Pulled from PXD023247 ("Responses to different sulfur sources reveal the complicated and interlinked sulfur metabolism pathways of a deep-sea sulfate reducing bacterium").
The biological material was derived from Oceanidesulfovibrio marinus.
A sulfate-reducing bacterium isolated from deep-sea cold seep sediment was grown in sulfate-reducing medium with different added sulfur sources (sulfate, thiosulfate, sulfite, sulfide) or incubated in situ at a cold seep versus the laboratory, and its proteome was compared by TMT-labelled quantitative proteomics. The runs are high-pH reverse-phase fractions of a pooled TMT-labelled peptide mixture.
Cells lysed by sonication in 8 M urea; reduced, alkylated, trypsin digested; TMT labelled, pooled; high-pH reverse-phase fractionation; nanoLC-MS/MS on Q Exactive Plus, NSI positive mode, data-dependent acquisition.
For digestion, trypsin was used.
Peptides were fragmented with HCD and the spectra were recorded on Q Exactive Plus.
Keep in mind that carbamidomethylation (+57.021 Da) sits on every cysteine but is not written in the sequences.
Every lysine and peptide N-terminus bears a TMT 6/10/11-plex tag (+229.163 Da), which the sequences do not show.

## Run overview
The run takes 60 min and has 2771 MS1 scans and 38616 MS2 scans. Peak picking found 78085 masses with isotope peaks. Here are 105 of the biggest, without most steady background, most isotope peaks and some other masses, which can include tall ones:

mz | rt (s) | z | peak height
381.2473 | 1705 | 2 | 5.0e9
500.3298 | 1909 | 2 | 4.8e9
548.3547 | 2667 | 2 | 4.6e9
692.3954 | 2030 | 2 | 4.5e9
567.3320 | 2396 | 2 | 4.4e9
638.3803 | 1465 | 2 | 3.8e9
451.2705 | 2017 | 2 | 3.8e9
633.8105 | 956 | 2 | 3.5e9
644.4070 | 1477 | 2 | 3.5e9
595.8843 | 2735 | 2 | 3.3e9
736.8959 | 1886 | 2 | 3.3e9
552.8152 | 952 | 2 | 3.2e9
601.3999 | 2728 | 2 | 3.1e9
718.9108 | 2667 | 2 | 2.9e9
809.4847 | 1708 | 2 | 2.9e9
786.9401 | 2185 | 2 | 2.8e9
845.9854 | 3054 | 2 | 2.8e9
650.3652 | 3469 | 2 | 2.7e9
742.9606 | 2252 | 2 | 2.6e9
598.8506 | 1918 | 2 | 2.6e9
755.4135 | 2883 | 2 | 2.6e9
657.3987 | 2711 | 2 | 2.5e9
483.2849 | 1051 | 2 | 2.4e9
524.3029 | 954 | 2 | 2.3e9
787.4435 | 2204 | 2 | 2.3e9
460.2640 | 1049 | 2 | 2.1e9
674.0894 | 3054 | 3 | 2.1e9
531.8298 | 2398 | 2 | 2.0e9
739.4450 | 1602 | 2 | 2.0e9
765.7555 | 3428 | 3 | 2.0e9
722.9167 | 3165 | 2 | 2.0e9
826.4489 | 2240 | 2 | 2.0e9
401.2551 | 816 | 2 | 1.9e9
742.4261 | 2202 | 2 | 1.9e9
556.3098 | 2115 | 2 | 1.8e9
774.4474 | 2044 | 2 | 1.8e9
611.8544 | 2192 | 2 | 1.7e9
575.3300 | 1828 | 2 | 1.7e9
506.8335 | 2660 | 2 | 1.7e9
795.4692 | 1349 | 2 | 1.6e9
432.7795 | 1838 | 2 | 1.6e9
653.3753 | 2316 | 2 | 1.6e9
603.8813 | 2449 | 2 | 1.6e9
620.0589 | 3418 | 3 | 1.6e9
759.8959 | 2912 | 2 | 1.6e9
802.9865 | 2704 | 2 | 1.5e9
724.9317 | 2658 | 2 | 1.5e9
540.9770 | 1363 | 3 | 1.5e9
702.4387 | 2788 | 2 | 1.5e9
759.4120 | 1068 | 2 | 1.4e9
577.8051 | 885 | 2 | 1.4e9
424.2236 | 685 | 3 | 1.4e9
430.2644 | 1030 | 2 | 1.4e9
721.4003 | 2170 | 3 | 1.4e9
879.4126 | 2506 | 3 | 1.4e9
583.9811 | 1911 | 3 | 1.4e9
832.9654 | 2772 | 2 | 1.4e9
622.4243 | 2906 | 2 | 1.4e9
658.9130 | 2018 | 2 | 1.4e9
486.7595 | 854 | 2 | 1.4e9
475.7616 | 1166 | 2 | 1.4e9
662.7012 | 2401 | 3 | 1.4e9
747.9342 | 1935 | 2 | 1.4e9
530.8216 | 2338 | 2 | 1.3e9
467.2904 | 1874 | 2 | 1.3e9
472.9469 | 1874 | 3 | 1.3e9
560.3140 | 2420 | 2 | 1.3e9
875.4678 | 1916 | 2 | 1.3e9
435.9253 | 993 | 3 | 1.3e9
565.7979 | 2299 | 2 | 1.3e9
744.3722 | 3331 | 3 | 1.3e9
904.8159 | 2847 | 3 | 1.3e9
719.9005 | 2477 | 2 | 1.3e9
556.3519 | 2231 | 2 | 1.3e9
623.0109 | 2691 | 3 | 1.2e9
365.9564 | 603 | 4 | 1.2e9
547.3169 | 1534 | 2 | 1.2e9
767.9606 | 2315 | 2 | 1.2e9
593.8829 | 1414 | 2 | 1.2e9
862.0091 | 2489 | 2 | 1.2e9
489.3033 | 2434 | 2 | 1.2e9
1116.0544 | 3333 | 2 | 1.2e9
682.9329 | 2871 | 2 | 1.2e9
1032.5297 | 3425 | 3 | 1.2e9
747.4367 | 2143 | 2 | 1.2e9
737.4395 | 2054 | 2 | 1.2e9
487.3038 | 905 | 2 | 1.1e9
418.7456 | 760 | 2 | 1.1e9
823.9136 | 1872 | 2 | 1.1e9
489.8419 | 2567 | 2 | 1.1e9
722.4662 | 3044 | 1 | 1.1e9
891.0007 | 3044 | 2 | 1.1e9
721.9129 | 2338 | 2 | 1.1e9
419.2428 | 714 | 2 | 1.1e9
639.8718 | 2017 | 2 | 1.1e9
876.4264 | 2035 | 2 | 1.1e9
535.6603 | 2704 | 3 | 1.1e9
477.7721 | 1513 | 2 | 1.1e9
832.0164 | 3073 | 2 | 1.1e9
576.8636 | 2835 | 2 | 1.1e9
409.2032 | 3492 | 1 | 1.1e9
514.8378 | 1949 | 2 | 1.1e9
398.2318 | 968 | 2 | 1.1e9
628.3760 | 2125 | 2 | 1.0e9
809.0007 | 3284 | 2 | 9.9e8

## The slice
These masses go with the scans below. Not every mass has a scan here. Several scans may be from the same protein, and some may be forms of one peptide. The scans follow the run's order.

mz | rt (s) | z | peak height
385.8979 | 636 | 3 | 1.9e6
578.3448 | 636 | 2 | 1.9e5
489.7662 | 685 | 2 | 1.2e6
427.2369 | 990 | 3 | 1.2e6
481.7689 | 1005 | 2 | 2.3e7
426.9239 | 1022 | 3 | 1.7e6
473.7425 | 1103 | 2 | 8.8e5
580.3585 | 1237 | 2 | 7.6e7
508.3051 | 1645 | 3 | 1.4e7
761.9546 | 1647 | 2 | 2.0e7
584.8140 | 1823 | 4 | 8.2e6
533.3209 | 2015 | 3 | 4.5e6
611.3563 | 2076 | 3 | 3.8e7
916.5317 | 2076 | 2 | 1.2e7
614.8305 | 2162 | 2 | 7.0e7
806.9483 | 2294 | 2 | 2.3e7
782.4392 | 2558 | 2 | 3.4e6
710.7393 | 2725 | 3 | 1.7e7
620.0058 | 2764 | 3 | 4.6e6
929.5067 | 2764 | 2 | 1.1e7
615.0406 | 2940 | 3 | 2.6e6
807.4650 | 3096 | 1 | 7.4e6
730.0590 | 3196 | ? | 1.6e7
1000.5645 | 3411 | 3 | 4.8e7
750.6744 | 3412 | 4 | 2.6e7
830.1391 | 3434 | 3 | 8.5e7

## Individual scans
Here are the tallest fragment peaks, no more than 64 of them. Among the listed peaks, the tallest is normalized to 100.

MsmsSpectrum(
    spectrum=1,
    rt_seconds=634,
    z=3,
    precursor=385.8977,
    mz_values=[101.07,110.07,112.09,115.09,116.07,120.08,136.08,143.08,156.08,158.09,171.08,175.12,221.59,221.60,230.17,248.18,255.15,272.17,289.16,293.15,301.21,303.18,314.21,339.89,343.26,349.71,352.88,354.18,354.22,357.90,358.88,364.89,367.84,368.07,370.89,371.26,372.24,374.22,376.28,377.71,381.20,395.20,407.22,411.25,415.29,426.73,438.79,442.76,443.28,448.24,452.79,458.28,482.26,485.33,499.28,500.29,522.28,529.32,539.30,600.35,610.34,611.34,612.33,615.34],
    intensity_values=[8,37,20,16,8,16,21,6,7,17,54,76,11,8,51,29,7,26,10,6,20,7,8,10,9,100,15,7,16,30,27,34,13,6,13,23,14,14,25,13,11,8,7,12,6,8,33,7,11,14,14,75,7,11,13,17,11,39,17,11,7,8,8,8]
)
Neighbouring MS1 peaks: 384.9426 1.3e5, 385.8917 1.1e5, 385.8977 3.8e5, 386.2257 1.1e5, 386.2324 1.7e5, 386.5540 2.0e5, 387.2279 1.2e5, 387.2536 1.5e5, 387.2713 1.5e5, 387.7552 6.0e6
Assignment: IDAAQRPR
Posterior probability: 99%
Peak identities:
101.07  imm. Q
112.09  imm. R-NH3
158.09  y1-NH3
175.12  y1
230.17  intact tag
255.15  y2-NH3
272.17  y2
343.26  b1
349.71  y6^2+
407.22  y7^2+
411.25  y3-NH3
442.76  b6^2+
458.28  b2
529.32  b3
539.30  y4-NH3
600.35  b4
610.34  y5-NH3

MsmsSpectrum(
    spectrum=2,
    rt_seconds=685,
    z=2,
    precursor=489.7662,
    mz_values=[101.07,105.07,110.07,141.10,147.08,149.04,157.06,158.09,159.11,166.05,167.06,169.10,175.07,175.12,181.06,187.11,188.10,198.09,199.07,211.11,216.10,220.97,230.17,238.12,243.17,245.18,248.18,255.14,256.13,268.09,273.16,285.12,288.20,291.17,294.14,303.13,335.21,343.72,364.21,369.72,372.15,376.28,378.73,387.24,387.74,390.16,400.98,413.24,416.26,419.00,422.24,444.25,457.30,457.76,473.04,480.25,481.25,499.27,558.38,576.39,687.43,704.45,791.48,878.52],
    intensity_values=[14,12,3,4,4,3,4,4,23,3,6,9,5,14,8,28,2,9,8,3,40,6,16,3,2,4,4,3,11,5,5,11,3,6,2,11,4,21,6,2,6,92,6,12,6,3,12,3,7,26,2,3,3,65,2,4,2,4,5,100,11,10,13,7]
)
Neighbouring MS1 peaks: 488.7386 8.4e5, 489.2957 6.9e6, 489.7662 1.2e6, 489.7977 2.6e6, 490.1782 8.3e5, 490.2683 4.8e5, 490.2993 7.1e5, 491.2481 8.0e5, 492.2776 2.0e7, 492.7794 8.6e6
Assignment: AM[+15.9949]N[+0.9840]GALR
Posterior probability: 35%
Peak identities:
158.09  y1-NH3
175.12  y1
230.17  intact tag
288.20  y2
416.26  y4
457.76  precursor-CH4SO^2+
481.25  precursor-NH3^2+
499.27  b3-CH4SO

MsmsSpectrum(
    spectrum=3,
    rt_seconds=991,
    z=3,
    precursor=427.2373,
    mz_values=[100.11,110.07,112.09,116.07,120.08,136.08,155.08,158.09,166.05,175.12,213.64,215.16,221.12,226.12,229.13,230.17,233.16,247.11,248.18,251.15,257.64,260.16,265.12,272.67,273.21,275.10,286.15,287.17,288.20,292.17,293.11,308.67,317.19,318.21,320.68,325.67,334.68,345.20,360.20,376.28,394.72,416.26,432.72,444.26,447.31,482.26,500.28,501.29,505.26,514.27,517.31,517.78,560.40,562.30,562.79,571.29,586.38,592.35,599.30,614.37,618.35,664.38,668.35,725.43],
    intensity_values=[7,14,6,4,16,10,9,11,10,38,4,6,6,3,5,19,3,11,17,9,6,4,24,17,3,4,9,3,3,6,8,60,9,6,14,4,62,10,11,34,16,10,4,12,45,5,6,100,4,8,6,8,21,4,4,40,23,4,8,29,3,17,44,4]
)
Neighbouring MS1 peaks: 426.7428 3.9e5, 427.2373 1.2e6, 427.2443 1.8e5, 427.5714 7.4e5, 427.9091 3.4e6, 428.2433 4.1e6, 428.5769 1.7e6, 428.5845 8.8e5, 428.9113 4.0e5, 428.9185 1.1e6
Assignment: RDDFTVAAR
Posterior probability: 99%
Peak identities:
112.09  imm. R-NH3
120.08  imm. F
158.09  y1-NH3
175.12  y1
229.13  y2-NH3
230.17  intact tag
251.15  b2^2+
308.67  b3^2+
317.19  y3
416.26  y4
432.72  b5^2+
482.26  b6^2+
500.28  y5-NH3
517.31  y5
517.78  b7^2+
599.30  b3-NH3
664.38  y6

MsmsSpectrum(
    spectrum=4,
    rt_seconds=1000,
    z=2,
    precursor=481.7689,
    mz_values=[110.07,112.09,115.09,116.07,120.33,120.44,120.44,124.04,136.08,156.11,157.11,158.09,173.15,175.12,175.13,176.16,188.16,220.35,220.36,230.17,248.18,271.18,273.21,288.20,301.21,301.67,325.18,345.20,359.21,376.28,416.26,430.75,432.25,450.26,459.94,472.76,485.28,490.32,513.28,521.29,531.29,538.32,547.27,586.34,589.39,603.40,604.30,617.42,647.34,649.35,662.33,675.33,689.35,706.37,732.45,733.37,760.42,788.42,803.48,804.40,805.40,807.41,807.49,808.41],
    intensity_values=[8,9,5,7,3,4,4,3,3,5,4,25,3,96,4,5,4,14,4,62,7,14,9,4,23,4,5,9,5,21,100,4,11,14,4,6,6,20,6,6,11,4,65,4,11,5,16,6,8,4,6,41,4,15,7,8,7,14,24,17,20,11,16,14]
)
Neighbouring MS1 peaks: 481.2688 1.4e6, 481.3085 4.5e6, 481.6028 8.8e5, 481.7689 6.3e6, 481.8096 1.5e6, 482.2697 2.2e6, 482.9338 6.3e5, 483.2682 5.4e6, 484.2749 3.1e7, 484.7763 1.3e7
Assignment: AMN[+0.9840]GALR
Posterior probability: 99%
Peak identities:
112.09  imm. R-NH3
157.11  y1-H2O
158.09  y1-NH3
175.12  y1
230.17  intact tag
271.18  y2-NH3
273.21  a1
288.20  y2
301.21  b1
416.26  y4
432.25  b2
472.76  precursor-H2O^2+
531.29  y5
547.27  b3
604.30  b4
647.34  a5
662.33  y6
675.33  b5
760.42  a6
788.42  b6

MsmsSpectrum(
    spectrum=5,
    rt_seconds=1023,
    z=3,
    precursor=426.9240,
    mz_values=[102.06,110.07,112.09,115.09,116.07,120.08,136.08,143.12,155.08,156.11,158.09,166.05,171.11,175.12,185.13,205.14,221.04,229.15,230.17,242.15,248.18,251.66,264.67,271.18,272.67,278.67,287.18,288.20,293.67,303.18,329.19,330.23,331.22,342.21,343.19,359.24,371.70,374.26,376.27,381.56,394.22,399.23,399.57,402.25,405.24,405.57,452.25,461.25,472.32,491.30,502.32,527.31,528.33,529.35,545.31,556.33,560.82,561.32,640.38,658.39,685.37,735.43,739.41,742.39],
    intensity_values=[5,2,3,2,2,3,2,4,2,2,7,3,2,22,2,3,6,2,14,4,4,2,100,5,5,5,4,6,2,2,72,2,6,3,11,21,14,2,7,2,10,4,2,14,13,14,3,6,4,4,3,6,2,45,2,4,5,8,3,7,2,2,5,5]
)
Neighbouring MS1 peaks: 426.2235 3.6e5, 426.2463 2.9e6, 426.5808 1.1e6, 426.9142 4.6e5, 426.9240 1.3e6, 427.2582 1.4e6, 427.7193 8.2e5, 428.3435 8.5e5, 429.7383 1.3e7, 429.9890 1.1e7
Assignment: ASRPFDK
Posterior probability: 80%
Peak identities:
112.09  imm. R-NH3
120.08  imm. F
230.17  intact tag
272.67  b3^2+
376.27  y1
452.25  b6^2+
491.30  y2
527.31  b3-NH3
735.43  y4

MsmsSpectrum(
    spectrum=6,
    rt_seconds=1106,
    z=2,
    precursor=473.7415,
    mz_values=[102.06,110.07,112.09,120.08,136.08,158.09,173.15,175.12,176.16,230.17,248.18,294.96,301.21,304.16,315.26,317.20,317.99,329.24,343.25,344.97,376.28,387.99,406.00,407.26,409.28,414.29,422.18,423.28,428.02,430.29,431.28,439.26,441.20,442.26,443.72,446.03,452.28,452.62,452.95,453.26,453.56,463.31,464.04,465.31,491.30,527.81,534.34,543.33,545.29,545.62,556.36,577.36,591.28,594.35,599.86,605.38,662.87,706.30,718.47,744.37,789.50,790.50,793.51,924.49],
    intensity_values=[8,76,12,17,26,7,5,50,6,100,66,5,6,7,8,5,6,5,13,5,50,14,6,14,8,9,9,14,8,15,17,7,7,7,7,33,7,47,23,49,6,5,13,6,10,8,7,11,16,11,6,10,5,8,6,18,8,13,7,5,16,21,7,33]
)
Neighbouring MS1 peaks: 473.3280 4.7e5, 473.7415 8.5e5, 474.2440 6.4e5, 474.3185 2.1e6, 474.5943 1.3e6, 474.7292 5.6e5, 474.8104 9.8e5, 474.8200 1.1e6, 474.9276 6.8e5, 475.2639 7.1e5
Assignment: unassigned

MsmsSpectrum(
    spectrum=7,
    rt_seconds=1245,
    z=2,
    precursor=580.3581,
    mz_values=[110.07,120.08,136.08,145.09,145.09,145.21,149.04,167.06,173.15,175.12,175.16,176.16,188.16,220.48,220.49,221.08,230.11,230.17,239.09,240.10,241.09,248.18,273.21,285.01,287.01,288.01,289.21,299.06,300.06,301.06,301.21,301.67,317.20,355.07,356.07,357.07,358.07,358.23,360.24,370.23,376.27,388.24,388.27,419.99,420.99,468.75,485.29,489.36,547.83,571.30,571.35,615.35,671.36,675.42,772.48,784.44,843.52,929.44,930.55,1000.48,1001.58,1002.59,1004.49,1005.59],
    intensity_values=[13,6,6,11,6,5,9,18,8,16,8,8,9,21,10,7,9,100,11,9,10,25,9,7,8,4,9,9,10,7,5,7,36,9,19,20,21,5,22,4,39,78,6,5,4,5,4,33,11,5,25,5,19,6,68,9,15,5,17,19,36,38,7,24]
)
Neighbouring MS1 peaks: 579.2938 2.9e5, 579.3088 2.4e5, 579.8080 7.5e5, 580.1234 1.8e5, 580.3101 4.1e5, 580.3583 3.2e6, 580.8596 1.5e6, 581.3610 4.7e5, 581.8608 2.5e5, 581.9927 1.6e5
Assignment: SAPGELK
Posterior probability: 98%
Peak identities:
230.17  intact tag
289.21  a1
317.20  b1
360.24  a2
370.23  b2-H2O
376.27  y1
388.24  b2
485.29  b3
489.36  y2
571.35  precursor-H2O^2+
671.36  b5
675.42  y4
772.48  y5
784.44  b6
843.52  y6

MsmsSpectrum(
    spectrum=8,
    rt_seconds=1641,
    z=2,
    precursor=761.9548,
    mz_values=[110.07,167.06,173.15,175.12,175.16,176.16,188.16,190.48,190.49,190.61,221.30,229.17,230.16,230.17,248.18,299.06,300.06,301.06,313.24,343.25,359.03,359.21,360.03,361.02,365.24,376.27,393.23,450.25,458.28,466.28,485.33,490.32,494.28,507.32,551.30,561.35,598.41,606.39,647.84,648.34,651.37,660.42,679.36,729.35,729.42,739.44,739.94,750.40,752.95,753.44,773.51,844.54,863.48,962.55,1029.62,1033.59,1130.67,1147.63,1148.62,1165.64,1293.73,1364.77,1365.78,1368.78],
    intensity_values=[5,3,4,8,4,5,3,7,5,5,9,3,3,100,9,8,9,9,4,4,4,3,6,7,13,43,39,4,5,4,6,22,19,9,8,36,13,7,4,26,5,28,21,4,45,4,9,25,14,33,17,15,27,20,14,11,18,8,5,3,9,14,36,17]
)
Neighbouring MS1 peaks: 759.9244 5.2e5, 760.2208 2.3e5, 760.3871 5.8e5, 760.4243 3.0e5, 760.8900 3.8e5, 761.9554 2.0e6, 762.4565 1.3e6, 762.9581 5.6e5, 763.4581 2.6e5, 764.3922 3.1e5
Assignment: YTGQAIVANK
Posterior probability: 99%
Peak identities:
230.17  intact tag
365.24  a1
376.27  y1
393.23  b1
466.28  a2
490.32  y2
494.28  b2
551.30  b3
561.35  y3
651.37  a4
660.42  y4
679.36  b4
750.40  b5
752.95  precursor-H2O^2+
753.44  precursor-NH3^2+
773.51  y5
844.54  y6
863.48  b6
962.55  b7
1029.62  y8
1033.59  b8
1130.67  y9
1147.63  b9

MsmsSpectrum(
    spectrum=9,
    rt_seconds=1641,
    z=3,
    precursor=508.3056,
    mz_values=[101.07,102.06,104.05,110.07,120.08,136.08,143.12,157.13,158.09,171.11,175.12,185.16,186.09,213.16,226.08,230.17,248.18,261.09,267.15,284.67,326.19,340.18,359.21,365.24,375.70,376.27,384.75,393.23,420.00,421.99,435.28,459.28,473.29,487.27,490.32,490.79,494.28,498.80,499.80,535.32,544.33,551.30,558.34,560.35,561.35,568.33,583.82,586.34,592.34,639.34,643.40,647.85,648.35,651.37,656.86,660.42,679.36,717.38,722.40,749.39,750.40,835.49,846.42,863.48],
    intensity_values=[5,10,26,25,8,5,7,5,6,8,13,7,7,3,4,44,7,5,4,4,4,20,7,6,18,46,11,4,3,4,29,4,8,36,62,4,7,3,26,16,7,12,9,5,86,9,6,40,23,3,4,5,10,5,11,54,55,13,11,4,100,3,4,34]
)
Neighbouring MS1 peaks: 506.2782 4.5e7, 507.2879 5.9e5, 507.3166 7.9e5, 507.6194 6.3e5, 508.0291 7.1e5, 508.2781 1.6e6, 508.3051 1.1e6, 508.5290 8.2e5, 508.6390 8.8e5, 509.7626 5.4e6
The same neutral mass as scan 8, at another charge and at about the same time. The peaks in common include scan 8's b3, b4, b5, b6, y1, y2, y3 and y4.
Assignment: YTGQAIVANK
Posterior probability: 99%
Peak identities:
101.07  imm. Q
136.08  imm. Y
143.12  internal VA-CO
158.09  internal GQ-CO
171.11  internal VA
185.16  internal IV-CO
186.09  internal GQ
213.16  internal IV
230.17  intact tag
365.24  a1
376.27  y1
393.23  b1
473.29  y2-NH3
490.32  y2
494.28  b2
544.33  y3-NH3
551.30  b3
561.35  y3
643.40  y4-NH3
651.37  a4
660.42  y4
679.36  b4
722.40  a5
750.40  b5
835.49  a6
863.48  b6

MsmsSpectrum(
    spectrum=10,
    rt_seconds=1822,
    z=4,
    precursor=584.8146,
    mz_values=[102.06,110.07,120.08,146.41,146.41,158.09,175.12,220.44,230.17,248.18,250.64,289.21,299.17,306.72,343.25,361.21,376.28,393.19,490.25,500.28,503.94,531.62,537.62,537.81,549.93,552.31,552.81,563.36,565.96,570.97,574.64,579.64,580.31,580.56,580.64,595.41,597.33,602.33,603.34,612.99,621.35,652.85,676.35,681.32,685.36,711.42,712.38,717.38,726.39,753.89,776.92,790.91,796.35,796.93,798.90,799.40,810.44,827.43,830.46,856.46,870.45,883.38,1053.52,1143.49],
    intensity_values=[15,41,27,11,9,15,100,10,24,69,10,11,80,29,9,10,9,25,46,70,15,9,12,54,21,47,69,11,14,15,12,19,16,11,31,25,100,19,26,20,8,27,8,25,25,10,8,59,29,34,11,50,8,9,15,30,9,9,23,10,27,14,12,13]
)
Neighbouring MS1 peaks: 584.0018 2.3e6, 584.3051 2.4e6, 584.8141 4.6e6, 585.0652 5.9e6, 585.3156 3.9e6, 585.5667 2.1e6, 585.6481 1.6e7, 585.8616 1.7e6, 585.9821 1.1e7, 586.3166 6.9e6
Assignment: unassigned

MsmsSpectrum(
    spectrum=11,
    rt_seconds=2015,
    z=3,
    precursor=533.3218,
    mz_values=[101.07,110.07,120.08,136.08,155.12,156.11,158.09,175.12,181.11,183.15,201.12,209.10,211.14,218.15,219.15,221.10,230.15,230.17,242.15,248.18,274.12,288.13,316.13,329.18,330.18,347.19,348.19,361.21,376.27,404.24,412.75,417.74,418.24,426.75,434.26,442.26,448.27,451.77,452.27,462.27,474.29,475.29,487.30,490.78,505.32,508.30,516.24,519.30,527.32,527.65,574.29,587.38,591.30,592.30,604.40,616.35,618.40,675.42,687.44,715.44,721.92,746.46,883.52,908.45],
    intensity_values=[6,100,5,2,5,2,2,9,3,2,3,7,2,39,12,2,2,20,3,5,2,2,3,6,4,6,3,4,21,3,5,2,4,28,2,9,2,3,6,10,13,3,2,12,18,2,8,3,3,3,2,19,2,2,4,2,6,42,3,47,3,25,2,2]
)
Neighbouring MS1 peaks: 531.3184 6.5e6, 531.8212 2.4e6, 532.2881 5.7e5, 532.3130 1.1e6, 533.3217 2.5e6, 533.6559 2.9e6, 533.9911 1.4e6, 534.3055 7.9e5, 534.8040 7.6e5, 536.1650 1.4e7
Assignment: MLLQHAGLEK
Posterior probability: 99%
Peak identities:
101.07  imm. Q
110.07  imm. H
181.11  internal HA-CO
209.10  internal HA
230.17  intact tag
242.15  internal LQ
361.21  b1
376.27  y1
417.74  b5-H2O^2+
418.24  b5-NH3^2+
426.75  b5^2+
442.26  y6^2+
462.27  b6^2+
474.29  b2
487.30  y2-H2O
490.78  b7^2+
505.32  y2
527.32  precursor-H2O^3+
527.65  precursor-NH3^3+
587.38  b3
618.40  y3
675.42  y4
687.44  a4
715.44  b4
746.46  y5
883.52  y6

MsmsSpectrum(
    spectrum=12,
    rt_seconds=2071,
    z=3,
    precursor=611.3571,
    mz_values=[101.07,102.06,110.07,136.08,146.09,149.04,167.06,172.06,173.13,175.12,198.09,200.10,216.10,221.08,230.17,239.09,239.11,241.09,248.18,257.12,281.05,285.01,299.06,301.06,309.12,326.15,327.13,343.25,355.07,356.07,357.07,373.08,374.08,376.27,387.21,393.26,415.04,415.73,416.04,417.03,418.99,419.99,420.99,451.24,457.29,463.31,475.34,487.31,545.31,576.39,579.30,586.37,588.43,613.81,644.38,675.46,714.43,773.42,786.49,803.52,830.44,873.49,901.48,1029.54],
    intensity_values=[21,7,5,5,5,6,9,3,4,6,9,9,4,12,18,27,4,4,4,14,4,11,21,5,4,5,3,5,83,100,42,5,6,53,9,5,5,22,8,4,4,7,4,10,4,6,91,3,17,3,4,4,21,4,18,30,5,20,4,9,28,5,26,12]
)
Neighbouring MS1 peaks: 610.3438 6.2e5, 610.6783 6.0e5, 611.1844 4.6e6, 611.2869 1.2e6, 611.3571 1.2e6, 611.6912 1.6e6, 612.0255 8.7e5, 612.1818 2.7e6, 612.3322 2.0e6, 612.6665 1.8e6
Assignment: LSDVEGAQQSIVK
Posterior probability: 99%
Peak identities:
101.07  imm. Q
102.06  imm. E
230.17  intact tag
257.12  internal GAQ
343.25  b1
376.27  y1
393.26  y5-H2O^2+
457.29  y6-H2O^2+
475.34  y2
545.31  b3
588.43  y3
644.38  b4
675.46  y4
773.42  b5
786.49  y5-NH3
803.52  y5
830.44  b6
873.49  a7
901.48  b7
1029.54  b8

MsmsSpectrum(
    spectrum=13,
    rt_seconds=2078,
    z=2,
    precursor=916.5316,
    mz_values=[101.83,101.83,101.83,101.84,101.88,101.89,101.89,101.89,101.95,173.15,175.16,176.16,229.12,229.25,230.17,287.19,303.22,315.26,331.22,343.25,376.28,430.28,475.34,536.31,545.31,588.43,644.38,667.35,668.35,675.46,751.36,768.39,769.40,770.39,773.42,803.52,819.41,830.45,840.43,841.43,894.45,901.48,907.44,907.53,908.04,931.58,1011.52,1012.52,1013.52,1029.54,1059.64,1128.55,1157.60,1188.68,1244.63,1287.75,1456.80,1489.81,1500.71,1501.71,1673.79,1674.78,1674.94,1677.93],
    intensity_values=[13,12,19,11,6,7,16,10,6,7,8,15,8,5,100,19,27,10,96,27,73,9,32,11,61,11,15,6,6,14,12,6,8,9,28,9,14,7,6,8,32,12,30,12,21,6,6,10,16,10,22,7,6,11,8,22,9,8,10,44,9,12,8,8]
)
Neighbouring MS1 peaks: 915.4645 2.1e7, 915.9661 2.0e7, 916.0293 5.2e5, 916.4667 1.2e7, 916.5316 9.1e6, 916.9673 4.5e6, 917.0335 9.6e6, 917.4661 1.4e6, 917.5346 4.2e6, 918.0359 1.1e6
The same neutral mass as scan 12, in a different charge state and at about the same time. The peaks in common include scan 12's b6, b7, b8, y1, y2, y3, y4 and y5.
Assignment: LSDVEGAQQSIVK
Posterior probability: 99%
Peak identities:
230.17  intact tag
315.26  a1
343.25  b1
376.28  y1
430.28  b2
475.34  y2
545.31  b3
588.43  y3
644.38  b4
675.46  y4
773.42  b5
803.52  y5
830.45  b6
901.48  b7
907.53  precursor-H2O^2+
908.04  precursor-H2O^2+ iso1
931.58  y6
1012.52  b8-NH3
1029.54  b8
1059.64  y8
1157.60  b9
1188.68  y9
1244.63  b10
1287.75  y10
1489.81  y12
Apparently also in the isolation window: TPFEDTAATMCK/2 at m/z 915.46, with y2 536.31, y3 667.35, y4 768.39, b5 819.41, y7 1011.52

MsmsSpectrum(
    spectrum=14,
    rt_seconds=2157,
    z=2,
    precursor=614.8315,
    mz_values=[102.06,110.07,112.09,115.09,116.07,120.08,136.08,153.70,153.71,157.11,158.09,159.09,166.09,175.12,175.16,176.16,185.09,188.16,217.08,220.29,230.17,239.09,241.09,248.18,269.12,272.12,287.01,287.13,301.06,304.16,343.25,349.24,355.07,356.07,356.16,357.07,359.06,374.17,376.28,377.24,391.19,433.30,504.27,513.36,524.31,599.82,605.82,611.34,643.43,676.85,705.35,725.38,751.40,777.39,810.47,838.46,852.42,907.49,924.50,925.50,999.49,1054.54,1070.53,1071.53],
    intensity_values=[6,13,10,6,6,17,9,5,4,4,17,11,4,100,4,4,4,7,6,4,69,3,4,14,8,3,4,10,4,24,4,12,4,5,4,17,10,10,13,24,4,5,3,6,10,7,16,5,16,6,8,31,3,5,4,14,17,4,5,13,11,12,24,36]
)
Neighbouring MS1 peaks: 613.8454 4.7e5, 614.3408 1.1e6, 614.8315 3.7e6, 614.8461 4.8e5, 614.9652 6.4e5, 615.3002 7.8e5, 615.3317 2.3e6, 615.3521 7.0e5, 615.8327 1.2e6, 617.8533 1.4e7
Assignment: FFSNLSER
Posterior probability: 99%
Peak identities:
102.06  imm. E
112.09  imm. R-NH3
120.08  imm. F
157.11  y1-H2O
158.09  y1-NH3
175.12  y1
217.08  internal SE
230.17  intact tag
287.13  y2-NH3
304.16  y2
349.24  a1
374.17  y3-NH3
377.24  b1
391.19  y3
504.27  y4
524.31  b2
605.82  precursor-H2O^2+
611.34  b3
705.35  y6
725.38  b4
810.47  a5
838.46  b5
852.42  y7
907.49  b6-H2O
925.50  b6
1054.54  b7

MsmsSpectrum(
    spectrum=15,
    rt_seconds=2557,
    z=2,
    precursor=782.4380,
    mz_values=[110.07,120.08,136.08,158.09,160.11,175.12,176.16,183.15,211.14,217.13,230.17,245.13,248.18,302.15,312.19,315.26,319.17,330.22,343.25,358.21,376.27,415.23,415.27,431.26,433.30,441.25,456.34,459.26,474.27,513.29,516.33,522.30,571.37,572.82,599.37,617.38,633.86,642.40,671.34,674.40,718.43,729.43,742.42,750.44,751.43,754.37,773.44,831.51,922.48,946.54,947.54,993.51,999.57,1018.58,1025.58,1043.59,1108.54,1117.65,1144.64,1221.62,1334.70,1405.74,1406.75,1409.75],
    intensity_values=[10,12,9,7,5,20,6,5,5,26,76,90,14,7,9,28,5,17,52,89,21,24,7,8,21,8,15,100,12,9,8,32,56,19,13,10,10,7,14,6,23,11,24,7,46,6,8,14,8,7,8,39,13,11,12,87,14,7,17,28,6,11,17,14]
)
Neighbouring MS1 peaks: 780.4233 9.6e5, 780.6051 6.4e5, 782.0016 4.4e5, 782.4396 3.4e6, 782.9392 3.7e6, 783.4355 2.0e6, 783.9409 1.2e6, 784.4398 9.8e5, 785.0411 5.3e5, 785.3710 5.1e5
Assignment: ILDASFAAVQSGR
Posterior probability: 99%
Peak identities:
120.08  imm. F
158.09  y1-NH3
175.12  y1
230.17  intact tag
302.15  y3-NH3
315.26  a1
319.17  y3
343.25  b1
456.34  b2
571.37  b3
642.40  b4
729.43  b5
773.44  precursor-H2O^2+
922.48  y9
947.54  b7
993.51  y10
1018.58  b8
1108.54  y11
1117.65  b9
1221.62  y12

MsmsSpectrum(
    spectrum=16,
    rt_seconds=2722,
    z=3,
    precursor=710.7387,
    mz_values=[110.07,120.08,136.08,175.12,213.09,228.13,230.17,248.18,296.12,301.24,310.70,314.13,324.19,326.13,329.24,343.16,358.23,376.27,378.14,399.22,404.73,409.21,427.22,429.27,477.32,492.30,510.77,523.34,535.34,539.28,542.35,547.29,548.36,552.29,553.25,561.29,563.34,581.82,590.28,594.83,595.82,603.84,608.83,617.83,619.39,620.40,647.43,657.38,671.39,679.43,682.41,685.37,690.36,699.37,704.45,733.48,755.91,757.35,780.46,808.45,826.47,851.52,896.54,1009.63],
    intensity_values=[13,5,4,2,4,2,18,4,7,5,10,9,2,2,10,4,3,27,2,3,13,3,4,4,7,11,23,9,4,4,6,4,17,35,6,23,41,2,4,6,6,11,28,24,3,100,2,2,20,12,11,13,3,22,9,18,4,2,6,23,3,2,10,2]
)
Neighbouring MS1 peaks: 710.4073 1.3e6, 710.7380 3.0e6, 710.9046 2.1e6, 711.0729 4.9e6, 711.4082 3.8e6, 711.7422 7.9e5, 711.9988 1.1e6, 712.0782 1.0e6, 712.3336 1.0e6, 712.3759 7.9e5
Assignment: QAIEHPDTLYLPFK
Posterior probability: 99%
Peak identities:
110.07  imm. H
120.08  imm. F
136.08  imm. Y
213.09  internal PD
230.17  intact tag
296.12  internal PDT-H2O
310.70  y3^2+
314.13  internal PDT
358.23  b1
376.27  y1
404.73  b5^2+
427.22  internal PDTL
429.27  b2
510.77  b7^2+
523.34  y2
542.35  b3
552.29  b8-H2O^2+
561.29  b8^2+
590.28  internal PDTLY
608.83  b9-H2O^2+
617.83  b9^2+
620.40  y3
671.39  b4
690.36  b10-H2O^2+
699.37  b10^2+
733.48  y4
755.91  b11^2+
780.46  a5
808.45  b5
896.54  y5
1009.63  y6

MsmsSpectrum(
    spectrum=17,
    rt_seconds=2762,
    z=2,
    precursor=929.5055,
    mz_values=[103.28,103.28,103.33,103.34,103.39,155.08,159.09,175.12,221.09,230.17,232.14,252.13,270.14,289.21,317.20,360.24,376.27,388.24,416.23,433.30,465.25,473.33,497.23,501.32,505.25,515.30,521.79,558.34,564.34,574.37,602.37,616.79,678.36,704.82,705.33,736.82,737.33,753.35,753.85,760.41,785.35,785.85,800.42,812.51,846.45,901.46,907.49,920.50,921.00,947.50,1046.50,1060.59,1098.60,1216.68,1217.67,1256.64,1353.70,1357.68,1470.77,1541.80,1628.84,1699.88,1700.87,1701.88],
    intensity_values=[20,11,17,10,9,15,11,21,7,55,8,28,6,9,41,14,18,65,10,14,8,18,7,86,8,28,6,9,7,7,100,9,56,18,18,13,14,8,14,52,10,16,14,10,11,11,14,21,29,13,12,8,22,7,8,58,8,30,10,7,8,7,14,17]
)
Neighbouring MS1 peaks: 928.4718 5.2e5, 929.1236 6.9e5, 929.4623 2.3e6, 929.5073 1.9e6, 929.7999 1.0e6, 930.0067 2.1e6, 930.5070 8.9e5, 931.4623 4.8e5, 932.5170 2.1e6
Assignment: SAITPLGNDLAASWGR
Posterior probability: 99%
Peak identities:
159.09  imm. W
175.12  y1
230.17  intact tag
232.14  y2
289.21  a1
317.20  b1
360.24  a2
388.24  b2
473.33  a3
497.23  internal PLGND
501.32  b3
505.25  y4
574.37  a4
602.37  b4
760.41  y7
812.51  b6
920.50  precursor-H2O^2+
921.00  precursor-NH3^2+
1046.50  y10
1098.60  b9
1256.64  y12
1357.68  y13
1470.77  y14
1541.80  y15

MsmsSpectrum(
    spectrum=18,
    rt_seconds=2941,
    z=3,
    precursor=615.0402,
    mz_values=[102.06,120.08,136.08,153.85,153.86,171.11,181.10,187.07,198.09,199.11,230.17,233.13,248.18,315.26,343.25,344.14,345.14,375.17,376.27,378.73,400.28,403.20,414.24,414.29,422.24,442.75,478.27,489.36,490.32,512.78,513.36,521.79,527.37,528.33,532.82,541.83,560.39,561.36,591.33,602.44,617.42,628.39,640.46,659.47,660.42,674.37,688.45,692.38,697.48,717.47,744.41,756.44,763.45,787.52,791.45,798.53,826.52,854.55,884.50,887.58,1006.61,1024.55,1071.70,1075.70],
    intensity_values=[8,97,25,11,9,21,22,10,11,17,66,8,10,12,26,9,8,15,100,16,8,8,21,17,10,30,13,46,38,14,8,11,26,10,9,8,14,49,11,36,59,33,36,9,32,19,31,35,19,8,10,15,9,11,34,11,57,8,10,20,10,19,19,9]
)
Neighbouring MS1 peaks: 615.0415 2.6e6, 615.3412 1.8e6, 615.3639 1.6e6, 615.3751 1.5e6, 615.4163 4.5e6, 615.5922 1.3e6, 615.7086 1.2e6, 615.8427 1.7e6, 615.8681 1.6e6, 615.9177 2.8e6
Assignment: ALNIDAGASLAGALK
Posterior probability: 98%
Peak identities:
230.17  intact tag
376.27  y1
414.29  b2
489.36  y2
528.33  b3
560.39  y3
617.42  y4
688.45  y5
756.44  b5
884.50  b7
1024.55  b9-H2O

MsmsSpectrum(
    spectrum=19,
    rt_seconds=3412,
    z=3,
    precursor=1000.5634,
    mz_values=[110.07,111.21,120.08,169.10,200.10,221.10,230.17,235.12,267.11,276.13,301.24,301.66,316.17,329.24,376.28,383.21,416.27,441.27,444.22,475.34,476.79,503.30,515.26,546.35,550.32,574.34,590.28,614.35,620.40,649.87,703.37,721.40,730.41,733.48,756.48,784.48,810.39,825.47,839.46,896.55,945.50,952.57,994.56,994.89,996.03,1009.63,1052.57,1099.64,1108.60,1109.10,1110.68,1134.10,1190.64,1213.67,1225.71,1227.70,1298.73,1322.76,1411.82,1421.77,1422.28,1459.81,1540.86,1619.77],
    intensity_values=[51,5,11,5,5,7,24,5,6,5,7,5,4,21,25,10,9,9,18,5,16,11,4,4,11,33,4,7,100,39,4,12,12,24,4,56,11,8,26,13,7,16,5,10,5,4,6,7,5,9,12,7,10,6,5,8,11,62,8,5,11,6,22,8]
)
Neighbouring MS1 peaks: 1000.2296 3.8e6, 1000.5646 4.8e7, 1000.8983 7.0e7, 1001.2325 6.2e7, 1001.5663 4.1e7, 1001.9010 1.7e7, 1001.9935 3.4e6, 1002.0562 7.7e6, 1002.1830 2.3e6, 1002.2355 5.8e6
Compared with scan 16, the neutral mass is about 869.47 Da heavier. The peaks in common include scan 16's y1, y3, y4, y5 and y6. Moved by the same mass, divided by the ion's charge: that scan's b1 to 1227.70 (b10 here), b2 to 1298.73 (b11 here), b3 to 1411.82 (b12 here), b4 to 1540.86 (b13 here), b5^2+ to 839.46 (b14^2+ here).
Assignment: VSSAPLPAFQAIEHPDTLYLPFK
Posterior probability: 99%
Peak identities:
110.07  imm. H
120.08  imm. F
169.10  internal AP
200.10  internal QA
230.17  intact tag
235.12  internal HP
267.11  internal EH
276.13  internal FQ
301.24  a1
316.17  internal PAF
329.24  b1
376.28  y1
416.27  b2
444.22  internal PAFQ
503.30  b3
515.26  internal PAFQA
546.35  a4
574.34  b4
590.28  internal PDTLY
620.40  y3
703.37  internal PDTLYL
721.40  y10-H2O^2+
730.41  y10^2+
733.48  y4
756.48  a6
784.48  b6
839.46  b14^2+
896.55  y5
945.50  b16^2+
952.57  b8
994.56  precursor-H2O^3+
994.89  precursor-NH3^3+
996.03  b17^2+
1009.63  y6
1052.57  b18^2+
1099.64  b9
1108.60  y17^2+
1109.10  y17^2+ iso1
1110.68  y7
1134.10  b19^2+
1190.64  b20^2+
1213.67  y19^2+
1225.71  y8
1227.70  b10
1298.73  b11
1322.76  y9
1411.82  b12
1459.81  y10
1540.86  b13

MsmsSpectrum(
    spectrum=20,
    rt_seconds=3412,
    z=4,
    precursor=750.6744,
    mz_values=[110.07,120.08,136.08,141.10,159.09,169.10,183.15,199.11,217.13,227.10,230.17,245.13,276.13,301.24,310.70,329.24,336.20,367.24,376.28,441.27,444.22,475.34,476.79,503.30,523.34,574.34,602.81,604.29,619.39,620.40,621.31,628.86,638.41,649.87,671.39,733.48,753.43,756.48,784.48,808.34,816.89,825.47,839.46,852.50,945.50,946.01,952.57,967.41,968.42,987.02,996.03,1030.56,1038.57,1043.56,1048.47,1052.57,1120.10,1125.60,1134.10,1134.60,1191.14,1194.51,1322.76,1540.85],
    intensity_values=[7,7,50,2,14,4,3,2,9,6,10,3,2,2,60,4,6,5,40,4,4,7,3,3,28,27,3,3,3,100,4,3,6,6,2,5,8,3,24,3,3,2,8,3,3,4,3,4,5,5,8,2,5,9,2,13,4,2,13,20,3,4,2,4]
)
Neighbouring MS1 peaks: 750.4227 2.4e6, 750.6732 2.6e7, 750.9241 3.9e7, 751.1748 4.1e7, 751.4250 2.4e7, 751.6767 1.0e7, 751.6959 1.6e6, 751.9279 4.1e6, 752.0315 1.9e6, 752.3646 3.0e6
Same neutral mass as scan 19, in a different charge state and at about the same time. Recurring here: scan 19's b16^2+, b17^2+, b18^2+, b19^2+, y1, y3, y4 and y9.
Assignment: VSSAPLPAFQAIEHPDTLYLPFK
Posterior probability: 99%
Peak identities:
110.07  imm. H
120.08  imm. F
136.08  imm. Y
141.10  internal AP-CO
169.10  internal AP
217.13  internal PF-CO
230.17  intact tag
245.13  internal PF
276.13  internal FQ
301.24  a1
310.70  y3^2+
329.24  b1
367.24  y4^2+
376.28  y1
444.22  internal PAFQ
503.30  b3
523.34  y2
574.34  b4
620.40  y3
671.39  b5
733.48  y4
756.48  a6
784.48  b6
839.46  b14^2+
945.50  b16^2+
946.01  b16^2+ iso1
952.57  b8
987.02  b17-H2O^2+
996.03  b17^2+
1043.56  b18-H2O^2+
1052.57  b18^2+
1125.60  b19-NH3^2+
1134.10  b19^2+
1134.60  b19^2+ iso1
1322.76  y9
1540.85  b13

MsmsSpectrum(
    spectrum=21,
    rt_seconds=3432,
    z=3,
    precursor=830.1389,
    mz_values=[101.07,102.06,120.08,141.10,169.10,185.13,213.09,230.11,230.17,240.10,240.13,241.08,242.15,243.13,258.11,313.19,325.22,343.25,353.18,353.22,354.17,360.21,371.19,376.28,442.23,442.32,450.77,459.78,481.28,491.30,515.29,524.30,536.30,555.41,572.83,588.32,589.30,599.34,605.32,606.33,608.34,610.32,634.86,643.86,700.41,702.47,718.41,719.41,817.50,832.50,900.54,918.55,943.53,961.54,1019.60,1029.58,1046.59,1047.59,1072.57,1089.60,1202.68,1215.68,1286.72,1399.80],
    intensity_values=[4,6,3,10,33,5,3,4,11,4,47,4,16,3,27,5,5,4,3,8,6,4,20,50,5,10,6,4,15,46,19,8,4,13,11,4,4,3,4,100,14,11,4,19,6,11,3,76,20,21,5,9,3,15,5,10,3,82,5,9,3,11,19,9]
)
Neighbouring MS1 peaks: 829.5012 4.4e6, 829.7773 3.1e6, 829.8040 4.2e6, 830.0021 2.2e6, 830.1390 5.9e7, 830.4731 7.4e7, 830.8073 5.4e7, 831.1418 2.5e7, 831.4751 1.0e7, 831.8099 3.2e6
Assignment: LVLFDTEPAALQEILN[+0.9840]DK
Posterior probability: 99%
Peak identities:
101.07  imm. Q
102.06  imm. E
120.08  imm. F
141.10  internal PA-CO
169.10  internal PA
185.13  internal AL
230.11  internal QE-CO
230.17  intact tag
240.10  internal QE-H2O
240.13  internal PAA
242.15  internal LQ
243.13  internal EI
258.11  internal QE
313.19  internal ALQ
343.25  b1
353.18  internal LQE-H2O
353.22  internal PAAL
360.21  y4^2+
371.19  internal LQE
376.28  y1
442.23  internal ALQE
442.32  b2
481.28  y6^2+
491.30  y2
536.30  y7-H2O^2+
555.41  b3
588.32  y3-H2O
589.30  y3-NH3
606.33  y3
610.32  internal PAALQE
702.47  b4
719.41  y4
817.50  b5
832.50  y5
900.54  b6-H2O
918.55  b6
943.53  y6-H2O
961.54  y6
1019.60  a7
1029.58  b7-H2O
1047.59  b7
1072.57  y7-NH3
1089.60  y7
1202.68  y8
1215.68  b9
1286.72  b10
1399.80  b11

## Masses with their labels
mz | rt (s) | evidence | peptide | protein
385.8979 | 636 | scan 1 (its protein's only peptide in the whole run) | IDAAQRPR | Type II toxin-antitoxin system RelE/ParE family toxin (A0ABX6NA21) (rests on one peptide)
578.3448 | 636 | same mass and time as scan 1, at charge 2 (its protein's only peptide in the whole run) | IDAAQRPR | Type II toxin-antitoxin system RelE/ParE family toxin (A0ABX6NA21) (rests on one peptide)
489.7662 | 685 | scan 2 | AM[+15.9949]N[+0.9840]GALR (only a guess) | fabF, if the peptide is right
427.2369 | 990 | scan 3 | RDDFTVAAR | Amino acid ABC transporter substrate-binding protein (A0A6P1ZCS0)
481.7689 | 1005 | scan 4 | AMN[+0.9840]GALR | fabF
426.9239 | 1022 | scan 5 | ASRPFDK (uncertain) | fabF, if the peptide is right
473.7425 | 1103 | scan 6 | no label | -
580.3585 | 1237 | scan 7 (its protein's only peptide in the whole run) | SAPGELK | Ancillary SecYEG translocon subunit (A0A6P1ZG37) (rests on one peptide)
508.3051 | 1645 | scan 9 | YTGQAIVANK | Amino acid ABC transporter substrate-binding protein (A0A6P1ZCS0)
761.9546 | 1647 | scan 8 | YTGQAIVANK | Amino acid ABC transporter substrate-binding protein (A0A6P1ZCS0)
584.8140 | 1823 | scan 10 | no label | -
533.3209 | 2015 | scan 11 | MLLQHAGLEK | fabF
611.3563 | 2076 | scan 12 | LSDVEGAQQSIVK | fliG
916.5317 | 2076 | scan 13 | LSDVEGAQQSIVK | fliG
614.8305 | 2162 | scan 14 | FFSNLSER | fliG
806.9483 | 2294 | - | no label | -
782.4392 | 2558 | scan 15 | ILDASFAAVQSGR | D-alanyl-D-alanine carboxypeptidase (A0A6P1ZC24)
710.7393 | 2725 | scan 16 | QAIEHPDTLYLPFK | Amino acid ABC transporter substrate-binding protein (A0A6P1ZCS0)
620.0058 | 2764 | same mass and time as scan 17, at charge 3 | SAITPLGNDLAASWGR | fabF
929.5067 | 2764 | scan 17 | SAITPLGNDLAASWGR | fabF
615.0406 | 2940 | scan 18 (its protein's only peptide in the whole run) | ALNIDAGASLAGALK | M48 family peptidase (A0A6P1ZKD8) (rests on one peptide)
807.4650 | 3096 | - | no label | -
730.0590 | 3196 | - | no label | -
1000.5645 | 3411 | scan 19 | VSSAPLPAFQAIEHPDTLYLPFK | Amino acid ABC transporter substrate-binding protein (A0A6P1ZCS0)
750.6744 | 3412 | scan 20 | VSSAPLPAFQAIEHPDTLYLPFK | Amino acid ABC transporter substrate-binding protein (A0A6P1ZCS0)
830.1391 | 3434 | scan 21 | LVLFDTEPAALQEILN[+0.9840]DK | Amino acid ABC transporter substrate-binding protein (A0A6P1ZCS0)

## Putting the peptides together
- Scans 3, 8, 9, 16, 19, 20 and 21: 5 peptides of Amino acid ABC transporter substrate-binding protein (DQK91_17565, A0A6P1ZCS0). These scans cover residues 130-139, 153-161, 179-196 and 201-223 of its 277 residues.
- Scans 4, 11 and 17: 3 peptides of 3-oxoacyl-[acyl-carrier-protein] synthase 2 (fabF, A0A6P1ZNP1). These scans cover residues 12-27, 84-93 and 284-290 of its 415 residues. Scans 2 and 5 may belong here too.
- Scans 12, 13 and 14: 2 peptides of Flagellar motor switch protein FliG (fliG, A0A6P1ZDN9). These scans cover residues 275-282 and 299-311 of its 333 residues.